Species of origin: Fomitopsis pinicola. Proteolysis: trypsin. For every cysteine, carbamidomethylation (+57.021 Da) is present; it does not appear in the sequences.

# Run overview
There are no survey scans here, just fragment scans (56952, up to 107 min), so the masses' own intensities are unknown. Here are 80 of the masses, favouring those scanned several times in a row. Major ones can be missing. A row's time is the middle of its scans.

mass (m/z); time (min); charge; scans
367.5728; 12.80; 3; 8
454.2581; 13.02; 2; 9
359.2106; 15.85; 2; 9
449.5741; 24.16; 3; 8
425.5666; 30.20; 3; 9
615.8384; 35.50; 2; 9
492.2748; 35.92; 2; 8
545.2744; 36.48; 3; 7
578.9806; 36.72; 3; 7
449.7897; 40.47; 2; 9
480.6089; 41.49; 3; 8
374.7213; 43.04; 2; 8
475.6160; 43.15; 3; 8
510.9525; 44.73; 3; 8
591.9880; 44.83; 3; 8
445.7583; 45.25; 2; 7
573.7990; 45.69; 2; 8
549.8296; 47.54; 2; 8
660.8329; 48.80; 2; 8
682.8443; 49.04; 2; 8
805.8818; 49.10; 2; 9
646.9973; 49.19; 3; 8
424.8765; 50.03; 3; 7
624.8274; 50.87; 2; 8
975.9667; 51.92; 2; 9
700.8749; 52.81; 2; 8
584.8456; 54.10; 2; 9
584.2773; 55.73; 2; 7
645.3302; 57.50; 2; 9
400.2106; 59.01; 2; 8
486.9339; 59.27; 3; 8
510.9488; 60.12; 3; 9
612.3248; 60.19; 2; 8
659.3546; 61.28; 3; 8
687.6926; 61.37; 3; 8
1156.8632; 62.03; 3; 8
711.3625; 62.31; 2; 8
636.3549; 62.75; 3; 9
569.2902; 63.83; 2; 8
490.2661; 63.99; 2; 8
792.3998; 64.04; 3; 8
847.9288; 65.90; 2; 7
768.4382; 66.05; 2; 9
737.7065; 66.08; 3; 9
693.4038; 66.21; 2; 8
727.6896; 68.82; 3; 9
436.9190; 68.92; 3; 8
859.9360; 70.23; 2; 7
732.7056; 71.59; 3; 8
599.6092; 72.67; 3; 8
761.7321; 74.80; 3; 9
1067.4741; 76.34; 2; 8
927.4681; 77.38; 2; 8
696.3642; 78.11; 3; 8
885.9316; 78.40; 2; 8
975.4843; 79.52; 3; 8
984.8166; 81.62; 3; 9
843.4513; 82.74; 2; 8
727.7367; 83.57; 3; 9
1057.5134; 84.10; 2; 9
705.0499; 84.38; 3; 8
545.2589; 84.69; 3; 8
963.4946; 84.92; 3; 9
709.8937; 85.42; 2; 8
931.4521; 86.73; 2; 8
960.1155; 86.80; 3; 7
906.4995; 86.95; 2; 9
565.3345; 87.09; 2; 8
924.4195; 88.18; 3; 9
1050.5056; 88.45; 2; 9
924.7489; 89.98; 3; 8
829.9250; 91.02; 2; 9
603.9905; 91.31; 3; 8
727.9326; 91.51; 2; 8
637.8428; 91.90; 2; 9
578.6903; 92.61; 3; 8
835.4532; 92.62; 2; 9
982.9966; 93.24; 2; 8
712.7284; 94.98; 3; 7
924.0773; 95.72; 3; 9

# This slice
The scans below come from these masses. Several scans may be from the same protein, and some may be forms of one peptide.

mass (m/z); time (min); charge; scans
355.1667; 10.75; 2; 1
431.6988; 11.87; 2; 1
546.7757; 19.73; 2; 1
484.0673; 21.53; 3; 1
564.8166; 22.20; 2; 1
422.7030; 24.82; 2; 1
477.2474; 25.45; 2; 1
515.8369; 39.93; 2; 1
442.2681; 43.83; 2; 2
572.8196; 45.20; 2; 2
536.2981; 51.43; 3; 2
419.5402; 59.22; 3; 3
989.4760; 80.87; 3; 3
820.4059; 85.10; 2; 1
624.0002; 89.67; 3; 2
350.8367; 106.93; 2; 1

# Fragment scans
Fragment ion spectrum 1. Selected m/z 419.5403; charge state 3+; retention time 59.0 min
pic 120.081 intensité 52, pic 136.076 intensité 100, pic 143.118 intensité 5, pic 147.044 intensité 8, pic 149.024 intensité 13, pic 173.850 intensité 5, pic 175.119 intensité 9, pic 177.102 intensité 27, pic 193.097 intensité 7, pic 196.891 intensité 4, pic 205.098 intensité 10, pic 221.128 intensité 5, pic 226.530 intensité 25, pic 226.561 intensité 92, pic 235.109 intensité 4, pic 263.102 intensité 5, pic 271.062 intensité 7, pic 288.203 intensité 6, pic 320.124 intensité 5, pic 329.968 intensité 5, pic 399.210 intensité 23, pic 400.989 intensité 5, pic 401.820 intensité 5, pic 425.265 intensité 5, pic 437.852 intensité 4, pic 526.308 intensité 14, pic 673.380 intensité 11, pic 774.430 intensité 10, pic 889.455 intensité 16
Annotation: 175.119: y1 +R, 288.203: y2 +L, 425.265: y3 +H, 526.308: y4 +T, 673.380: y5 +F, 774.430: y6 +T, 889.455: y7 +D, 193.097: a2, 177.102: internal GF-28, 205.098: internal GF, 235.109: internal FD-28, 263.102: internal FD, 320.124: internal GFD, 120.081: Imm-F, 136.076: Imm-Y
First choice: YGFDTFTHLR (prob. 0.99)

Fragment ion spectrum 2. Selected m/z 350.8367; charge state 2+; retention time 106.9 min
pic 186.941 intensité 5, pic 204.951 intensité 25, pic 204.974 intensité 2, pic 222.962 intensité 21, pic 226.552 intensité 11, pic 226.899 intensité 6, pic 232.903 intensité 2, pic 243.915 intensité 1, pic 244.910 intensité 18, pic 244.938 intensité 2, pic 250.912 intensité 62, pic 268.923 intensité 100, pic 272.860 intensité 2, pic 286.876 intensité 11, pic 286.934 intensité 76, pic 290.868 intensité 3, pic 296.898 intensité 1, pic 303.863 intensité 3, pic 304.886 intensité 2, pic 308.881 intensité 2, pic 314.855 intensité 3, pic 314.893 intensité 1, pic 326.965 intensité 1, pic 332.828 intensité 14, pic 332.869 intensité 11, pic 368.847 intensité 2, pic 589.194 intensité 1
Annotation: no ion series assigned
First choice: no peptide assigned

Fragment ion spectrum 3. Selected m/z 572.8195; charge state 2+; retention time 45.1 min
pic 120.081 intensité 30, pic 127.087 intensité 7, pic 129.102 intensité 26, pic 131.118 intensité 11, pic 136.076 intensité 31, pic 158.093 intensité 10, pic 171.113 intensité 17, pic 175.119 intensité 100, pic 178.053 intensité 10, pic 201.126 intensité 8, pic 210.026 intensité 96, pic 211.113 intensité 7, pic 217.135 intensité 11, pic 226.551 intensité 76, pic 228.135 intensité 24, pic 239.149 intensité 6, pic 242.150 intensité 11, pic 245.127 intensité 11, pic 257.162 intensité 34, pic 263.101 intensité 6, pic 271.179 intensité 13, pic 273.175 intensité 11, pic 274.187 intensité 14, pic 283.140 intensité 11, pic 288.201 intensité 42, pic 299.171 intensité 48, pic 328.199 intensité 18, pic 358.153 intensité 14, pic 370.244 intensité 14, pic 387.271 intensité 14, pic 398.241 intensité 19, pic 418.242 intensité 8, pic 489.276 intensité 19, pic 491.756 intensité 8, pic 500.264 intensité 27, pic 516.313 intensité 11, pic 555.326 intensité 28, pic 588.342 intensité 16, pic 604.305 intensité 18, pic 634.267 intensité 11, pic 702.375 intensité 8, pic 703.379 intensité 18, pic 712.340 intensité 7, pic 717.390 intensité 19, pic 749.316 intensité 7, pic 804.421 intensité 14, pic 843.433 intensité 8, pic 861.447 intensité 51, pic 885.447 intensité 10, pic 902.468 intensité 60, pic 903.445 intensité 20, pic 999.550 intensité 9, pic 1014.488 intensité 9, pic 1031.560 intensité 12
Annotation: 175.119: y1 +R, 274.187: y2 +V, 418.242: y4 +GS, 489.276: y5 +A, 588.342: y6 +V, 703.379: y7 +D, 804.421: y8 +T, 861.447: y9 +G, 1031.560: y11 +GI, 171.113: b2 +LG, 158.093: y1-17, 257.162: y2-17, 843.433: y9-18, 228.135: internal GIG
First choice: LGIGTDVAGSVR (prob. 0.99)

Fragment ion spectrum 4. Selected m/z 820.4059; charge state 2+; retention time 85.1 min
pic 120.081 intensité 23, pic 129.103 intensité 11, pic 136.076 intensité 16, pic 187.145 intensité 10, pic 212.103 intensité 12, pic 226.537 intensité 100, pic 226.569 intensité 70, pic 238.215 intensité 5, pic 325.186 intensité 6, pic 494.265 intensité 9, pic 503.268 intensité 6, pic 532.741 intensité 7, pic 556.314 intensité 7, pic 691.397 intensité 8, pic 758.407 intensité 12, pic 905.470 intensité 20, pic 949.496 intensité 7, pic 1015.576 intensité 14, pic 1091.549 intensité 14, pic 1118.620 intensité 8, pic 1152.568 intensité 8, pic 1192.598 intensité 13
Annotation: 758.407: y7, 905.470: y8 +F, 1091.549: y9 +W, 1192.598: y10 +T, 120.081: Imm-F
First choice: AAFSATWFAMNPAVR (prob. 0.90)

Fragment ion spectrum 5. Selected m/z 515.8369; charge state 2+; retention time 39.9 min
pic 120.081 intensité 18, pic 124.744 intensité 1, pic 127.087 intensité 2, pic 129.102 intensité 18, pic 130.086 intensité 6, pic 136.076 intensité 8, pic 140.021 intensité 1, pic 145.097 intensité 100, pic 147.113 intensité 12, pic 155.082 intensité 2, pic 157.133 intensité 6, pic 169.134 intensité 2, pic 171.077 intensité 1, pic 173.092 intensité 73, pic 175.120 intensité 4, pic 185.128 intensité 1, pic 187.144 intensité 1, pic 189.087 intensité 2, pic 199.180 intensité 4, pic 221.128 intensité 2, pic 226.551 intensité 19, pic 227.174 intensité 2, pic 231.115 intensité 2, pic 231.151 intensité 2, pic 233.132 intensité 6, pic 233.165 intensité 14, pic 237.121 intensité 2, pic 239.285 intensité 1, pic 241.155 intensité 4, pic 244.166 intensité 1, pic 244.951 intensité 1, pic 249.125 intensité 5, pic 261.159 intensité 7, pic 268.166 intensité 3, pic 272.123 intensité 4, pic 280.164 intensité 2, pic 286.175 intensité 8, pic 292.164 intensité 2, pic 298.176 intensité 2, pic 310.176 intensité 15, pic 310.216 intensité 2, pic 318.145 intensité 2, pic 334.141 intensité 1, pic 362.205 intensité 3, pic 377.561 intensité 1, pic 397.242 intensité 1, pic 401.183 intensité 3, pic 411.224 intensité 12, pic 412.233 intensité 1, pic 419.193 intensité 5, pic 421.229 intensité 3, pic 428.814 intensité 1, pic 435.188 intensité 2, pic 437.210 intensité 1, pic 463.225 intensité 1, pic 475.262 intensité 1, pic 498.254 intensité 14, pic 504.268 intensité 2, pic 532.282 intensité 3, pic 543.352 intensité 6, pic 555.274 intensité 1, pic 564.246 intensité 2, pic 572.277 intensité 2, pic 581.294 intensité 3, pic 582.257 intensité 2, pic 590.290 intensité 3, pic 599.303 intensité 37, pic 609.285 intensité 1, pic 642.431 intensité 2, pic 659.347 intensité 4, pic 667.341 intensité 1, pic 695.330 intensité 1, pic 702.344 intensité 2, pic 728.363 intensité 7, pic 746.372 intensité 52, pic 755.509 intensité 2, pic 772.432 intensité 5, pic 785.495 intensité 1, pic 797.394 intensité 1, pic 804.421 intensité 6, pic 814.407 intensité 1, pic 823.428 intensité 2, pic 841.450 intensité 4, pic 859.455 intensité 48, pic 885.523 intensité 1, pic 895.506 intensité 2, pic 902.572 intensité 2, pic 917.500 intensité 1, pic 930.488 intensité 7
Annotation: 147.113: y1 +K, 543.352: y5, 642.431: y6 +V, 755.509: y7 +I, 902.572: y8 +F, 785.495: b7, 129.102: y1-18, 130.086: y1-17, 120.081: Imm-F
First choice: KFIVPTVVK (prob. 0.90)
Apparently also in the isolation window: TALFTSTYK/2 at m/z 516.27, with 173.092: b2, 286.175: b3, 310.176: y2, 411.224: y3, 498.254: y4, 599.303: y5, 746.372: y6, 859.455: y7

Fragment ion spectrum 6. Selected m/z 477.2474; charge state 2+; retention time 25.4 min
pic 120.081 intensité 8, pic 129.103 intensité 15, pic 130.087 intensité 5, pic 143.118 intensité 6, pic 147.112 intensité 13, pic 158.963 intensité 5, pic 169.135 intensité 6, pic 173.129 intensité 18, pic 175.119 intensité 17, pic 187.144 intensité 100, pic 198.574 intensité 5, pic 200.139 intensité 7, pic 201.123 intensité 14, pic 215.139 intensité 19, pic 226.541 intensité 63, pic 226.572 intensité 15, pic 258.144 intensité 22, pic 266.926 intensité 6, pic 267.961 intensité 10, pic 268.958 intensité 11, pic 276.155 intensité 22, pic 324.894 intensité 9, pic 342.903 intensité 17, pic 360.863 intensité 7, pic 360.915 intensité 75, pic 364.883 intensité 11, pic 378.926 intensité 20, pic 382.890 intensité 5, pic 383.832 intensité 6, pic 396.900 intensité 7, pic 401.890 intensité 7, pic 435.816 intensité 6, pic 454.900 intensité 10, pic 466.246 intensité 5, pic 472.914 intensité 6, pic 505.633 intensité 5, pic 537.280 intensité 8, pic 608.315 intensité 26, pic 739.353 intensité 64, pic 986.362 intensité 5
Annotation: 175.119: y1 +R, 466.246: y3 +QY, 537.280: y4 +A, 608.315: y5 +A, 739.353: y6 +M, 215.139: b2 +TI, 187.144: a2
First choice: TIMAAQYR (prob. 0.99)

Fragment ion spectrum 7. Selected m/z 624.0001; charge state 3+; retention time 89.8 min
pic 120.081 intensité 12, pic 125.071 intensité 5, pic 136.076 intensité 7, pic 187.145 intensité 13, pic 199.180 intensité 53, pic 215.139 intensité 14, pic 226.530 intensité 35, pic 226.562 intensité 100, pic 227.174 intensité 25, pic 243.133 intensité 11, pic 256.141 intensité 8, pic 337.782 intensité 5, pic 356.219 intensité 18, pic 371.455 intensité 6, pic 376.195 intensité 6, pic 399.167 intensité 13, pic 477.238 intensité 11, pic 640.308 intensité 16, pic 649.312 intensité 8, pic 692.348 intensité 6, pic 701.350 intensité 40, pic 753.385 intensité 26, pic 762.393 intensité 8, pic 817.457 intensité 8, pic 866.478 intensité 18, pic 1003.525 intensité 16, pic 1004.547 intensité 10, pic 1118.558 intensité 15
Annotation: 376.195: y4, 477.238: y5 +T, 640.308: y6 +Y, 753.385: y7 +L, 866.478: y8 +I, 1003.525: y9 +H, 1118.558: y10 +D, 701.350: y12^2+ +PW, 227.174: b2 +LL, 356.219: b3 +E, 692.348: y12-18^2+, 199.180: a2, 215.139: internal LE-28, 243.133: internal LE, 399.167: internal PWD, 649.312: internal PWDHI, 762.393: internal PWDHIL, 136.076: Imm-Y
First choice: LLELPWDHILYTGSGR (prob. 0.99)

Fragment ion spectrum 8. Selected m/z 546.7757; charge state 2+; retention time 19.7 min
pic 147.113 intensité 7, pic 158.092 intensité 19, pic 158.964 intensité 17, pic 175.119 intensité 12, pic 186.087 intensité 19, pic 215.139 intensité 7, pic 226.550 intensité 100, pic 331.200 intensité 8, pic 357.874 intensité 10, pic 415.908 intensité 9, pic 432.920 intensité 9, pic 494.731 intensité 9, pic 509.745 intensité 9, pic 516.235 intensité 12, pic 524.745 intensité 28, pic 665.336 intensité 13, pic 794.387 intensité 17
Annotation: 175.119: y1 +R, 665.336: y5, 794.387: y6 +E, 186.087: b2 +NA, 158.092: a2
First choice: NAIEAQQYR (prob. 0.99)

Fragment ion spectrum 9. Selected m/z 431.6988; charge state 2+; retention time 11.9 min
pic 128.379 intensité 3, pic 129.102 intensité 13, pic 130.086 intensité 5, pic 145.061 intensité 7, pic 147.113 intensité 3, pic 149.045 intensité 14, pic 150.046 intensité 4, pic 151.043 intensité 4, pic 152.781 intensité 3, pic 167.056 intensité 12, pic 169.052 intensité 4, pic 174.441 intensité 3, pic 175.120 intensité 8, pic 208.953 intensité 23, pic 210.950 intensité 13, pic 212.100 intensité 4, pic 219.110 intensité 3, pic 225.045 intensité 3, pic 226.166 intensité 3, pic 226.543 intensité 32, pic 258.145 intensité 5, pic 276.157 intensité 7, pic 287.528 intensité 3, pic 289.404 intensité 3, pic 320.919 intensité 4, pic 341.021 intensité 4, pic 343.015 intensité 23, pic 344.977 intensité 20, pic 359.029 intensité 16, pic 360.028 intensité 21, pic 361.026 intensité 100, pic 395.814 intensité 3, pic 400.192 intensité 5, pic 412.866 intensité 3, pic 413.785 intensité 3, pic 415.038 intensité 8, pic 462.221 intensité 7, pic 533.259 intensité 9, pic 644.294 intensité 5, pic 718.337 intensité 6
Annotation: 147.113: y1 +K, 276.157: y2 +E, 462.221: y4 +GE, 533.259: y5 +A, 718.337: y7 +GQ, 145.061: b2 +GS, 129.102: y1-18, 130.086: y1-17, 258.145: y2-18, 644.294: y6-17
First choice: GSGQAGEEK (prob. 0.90)

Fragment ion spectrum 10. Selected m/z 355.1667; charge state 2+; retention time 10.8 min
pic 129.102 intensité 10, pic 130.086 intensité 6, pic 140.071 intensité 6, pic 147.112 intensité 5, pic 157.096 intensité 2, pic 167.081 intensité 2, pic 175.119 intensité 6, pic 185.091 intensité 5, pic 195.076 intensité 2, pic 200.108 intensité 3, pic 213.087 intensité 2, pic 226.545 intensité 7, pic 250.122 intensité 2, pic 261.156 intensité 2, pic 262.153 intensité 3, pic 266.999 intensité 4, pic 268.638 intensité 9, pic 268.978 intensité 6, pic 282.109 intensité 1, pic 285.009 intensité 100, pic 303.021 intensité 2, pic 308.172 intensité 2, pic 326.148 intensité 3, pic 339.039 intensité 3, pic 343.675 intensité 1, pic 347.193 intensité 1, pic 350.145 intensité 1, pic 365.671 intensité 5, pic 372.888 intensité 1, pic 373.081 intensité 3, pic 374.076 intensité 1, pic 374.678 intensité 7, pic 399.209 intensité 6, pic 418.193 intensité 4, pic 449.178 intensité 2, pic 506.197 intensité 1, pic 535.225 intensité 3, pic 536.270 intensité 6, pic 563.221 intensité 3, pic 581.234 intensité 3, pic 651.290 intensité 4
Annotation: no ion series assigned
First choice: none found

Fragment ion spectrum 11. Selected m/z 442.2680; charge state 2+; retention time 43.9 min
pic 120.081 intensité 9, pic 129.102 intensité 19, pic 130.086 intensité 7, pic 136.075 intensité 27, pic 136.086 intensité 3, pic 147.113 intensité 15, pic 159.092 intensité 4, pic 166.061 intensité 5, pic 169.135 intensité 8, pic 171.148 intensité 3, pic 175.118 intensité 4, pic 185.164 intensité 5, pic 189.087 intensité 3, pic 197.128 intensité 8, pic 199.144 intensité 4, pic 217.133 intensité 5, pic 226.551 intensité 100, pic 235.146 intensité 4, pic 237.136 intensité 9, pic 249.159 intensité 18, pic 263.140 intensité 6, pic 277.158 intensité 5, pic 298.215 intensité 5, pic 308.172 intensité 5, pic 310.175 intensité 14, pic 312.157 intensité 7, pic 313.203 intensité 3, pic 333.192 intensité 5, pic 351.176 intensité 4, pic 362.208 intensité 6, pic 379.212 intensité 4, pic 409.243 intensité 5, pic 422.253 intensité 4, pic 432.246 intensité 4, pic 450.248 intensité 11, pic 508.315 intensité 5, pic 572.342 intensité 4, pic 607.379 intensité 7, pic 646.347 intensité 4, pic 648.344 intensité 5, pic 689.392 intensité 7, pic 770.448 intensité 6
Annotation: 147.113: y1 +K, 310.175: y2 +Y, 409.243: y3 +V, 508.315: y4 +V, 607.379: y5 +V, 770.448: y6 +Y, 277.158: b2 +IY, 129.102: y1-18, 130.086: y1-17, 249.159: a2, 298.215: internal VVV, 362.208: internal YVV, 136.075: Imm-Y
First choice: IYVVVYK (prob. 0.99)

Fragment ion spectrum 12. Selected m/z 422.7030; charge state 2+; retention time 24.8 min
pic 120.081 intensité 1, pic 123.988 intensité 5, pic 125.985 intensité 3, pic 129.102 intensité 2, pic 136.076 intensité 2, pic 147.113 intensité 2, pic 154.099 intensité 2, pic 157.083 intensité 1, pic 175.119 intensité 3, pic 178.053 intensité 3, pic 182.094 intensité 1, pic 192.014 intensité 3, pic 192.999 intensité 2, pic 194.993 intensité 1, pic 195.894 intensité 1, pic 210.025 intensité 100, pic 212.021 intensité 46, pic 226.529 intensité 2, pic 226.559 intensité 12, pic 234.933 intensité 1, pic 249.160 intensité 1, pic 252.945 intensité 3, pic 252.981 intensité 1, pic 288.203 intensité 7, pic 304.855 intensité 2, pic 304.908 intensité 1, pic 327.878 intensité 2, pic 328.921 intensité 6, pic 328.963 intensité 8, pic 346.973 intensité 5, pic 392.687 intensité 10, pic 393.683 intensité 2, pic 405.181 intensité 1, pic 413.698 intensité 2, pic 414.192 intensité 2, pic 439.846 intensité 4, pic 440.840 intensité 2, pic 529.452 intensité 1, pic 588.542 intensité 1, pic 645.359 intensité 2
Annotation: no ion series assigned
First choice: no reliable match

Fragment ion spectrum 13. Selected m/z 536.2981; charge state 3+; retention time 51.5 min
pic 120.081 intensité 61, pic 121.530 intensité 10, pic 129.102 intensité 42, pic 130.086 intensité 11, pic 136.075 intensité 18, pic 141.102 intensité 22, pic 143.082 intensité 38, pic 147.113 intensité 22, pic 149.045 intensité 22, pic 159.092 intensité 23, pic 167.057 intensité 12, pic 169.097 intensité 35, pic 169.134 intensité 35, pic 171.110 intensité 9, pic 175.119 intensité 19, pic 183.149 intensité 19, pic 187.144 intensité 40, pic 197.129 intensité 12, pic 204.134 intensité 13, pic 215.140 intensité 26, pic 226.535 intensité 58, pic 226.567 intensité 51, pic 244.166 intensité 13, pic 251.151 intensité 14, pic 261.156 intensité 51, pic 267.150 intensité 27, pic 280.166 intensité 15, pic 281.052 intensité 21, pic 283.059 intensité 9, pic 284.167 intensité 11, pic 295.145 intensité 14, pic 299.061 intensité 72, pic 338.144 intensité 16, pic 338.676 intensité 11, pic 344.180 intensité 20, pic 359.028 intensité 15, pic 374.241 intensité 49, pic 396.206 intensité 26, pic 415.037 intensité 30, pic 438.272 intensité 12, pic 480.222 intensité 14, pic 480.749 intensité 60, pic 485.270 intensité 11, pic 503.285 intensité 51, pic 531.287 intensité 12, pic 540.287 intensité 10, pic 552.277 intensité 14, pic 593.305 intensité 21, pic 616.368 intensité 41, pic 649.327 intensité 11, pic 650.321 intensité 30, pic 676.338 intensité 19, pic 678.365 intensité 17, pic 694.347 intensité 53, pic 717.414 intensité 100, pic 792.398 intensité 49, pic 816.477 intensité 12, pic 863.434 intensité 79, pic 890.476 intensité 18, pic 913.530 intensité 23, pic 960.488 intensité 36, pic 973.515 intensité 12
Annotation: 147.113: y1 +K, 204.134: y2 +G, 261.156: y3 +G, 374.241: y4 +L, 503.285: y5 +E, 616.368: y6 +L, 717.414: y7 +T, 816.477: y8 +V, 913.530: y9 +P, 143.082: b2 +AA, 480.222: b5 +AEH, 593.305: b6 +L, 694.347: b7 +T, 396.206: b8^2+ +P, 890.476: b9 +V, 129.102: y1-18, 130.086: y1-17, 485.270: y5-18, 676.338: b7-18, 338.676: b7-18^2+, 973.515: b10-18, 338.144: internal AEH, 344.180: internal TLE
First choice: AAAEHLTPVTLELGGK (prob. 0.99)

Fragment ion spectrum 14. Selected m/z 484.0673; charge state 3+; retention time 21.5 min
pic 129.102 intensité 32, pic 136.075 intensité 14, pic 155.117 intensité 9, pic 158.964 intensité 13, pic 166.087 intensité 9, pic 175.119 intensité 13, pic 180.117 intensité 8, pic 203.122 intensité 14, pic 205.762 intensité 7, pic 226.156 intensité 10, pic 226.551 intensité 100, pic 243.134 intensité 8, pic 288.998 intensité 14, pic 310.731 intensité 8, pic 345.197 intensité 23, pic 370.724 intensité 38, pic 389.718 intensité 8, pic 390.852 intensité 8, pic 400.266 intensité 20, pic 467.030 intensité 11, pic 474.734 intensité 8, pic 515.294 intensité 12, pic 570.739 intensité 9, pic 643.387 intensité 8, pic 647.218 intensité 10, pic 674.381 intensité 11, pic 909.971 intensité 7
Annotation: no ion series assigned
First choice: no peptide assigned

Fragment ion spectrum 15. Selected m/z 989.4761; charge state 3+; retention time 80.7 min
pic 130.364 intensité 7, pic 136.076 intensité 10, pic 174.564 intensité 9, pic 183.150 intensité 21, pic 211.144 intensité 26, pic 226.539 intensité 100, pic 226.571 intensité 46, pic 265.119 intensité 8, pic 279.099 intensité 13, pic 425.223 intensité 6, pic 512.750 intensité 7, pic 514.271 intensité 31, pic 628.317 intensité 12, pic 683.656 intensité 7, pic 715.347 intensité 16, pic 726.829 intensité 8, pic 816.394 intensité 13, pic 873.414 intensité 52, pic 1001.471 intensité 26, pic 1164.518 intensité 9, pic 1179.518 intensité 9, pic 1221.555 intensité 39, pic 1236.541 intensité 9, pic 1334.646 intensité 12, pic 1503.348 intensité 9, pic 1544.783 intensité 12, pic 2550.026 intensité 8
Annotation: no ion series assigned
First choice: no confident match

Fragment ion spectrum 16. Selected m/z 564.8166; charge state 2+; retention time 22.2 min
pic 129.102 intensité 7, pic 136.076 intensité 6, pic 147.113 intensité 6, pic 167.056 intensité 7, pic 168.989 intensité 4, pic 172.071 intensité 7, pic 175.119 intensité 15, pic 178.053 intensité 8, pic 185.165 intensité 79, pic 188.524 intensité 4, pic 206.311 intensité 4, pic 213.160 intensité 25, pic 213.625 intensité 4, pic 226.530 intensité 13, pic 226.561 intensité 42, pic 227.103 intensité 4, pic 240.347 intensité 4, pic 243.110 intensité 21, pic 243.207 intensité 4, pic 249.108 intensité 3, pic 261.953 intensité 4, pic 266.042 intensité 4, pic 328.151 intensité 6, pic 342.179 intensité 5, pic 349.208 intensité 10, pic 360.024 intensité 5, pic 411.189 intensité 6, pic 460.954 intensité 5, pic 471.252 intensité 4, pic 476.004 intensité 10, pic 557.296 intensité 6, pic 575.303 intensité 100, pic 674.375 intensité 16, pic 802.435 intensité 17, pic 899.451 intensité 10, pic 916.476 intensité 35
Annotation: 147.113: y1 +K, 349.208: y3 +TT, 575.303: y5 +PE, 674.375: y6 +V, 802.435: y8 +GA, 916.476: y9 +N, 213.160: b2 +LV, 129.102: y1-18, 557.296: y5-18, 899.451: y9-17, 185.165: a2, 172.071: internal NG, 227.103: internal PE, 243.110: internal NGA, 328.151: internal PET, 342.179: internal VNGA
First choice: LVNGAVPETTK (prob. 0.95)

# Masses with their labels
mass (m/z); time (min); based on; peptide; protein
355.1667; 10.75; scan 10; unlabelled; -
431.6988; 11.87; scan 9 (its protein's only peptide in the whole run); GSGQAGEEK; Saccharopine dehydrogenase NADP binding domain-containing protein (S8FG92) (rests on one peptide)
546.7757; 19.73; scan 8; NAIEAQQYR; amidase (S8DNA7)
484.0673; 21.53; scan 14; unlabelled; -
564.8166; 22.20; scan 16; LVNGAVPETTK; Aldehyde dehydrogenase (S8F429)
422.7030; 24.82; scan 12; unlabelled; -
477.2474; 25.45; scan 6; TIMAAQYR; Phospholipase (S8ER13)
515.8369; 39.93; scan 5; KFIVPTVVK; Aldehyde dehydrogenase (S8F429)
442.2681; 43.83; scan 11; IYVVVYK; Phospholipase (S8ER13)
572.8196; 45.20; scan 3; LGIGTDVAGSVR; amidase (S8DNA7)
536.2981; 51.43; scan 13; AAAEHLTPVTLELGGK; Aldehyde dehydrogenase (S8F429)
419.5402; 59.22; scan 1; YGFDTFTHLR; Aldehyde dehydrogenase (S8F429)
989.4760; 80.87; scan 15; unlabelled; -
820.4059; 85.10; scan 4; AAFSATWFAMNPAVR; Aldehyde dehydrogenase (S8F429)
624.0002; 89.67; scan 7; LLELPWDHILYTGSGR; Aldehyde dehydrogenase (S8F429)
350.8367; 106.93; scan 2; unlabelled; -

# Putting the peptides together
- Scans 1, 4, 5, 7, 13 and 16: 6 peptides of Aldehyde dehydrogenase (FOMPIDRAFT_1055749, S8F429, Fomitopsis schrenkii). These scans cover residues 95-109, 173-199, 207-222, 326-334 and 429-438 of its 496 residues.
- Scans 3 and 8: 2 peptides of amidase (FOMPIDRAFT_86402, S8DNA7, Fomitopsis schrenkii). These scans cover residues 199-210 and 497-505 of its 559 residues.
- Scans 6 and 11: 2 peptides of Phospholipase (FOMPIDRAFT_1039435, S8ER13, Fomitopsis schrenkii). These scans cover residues 133-139 and 478-485 of its 868 residues.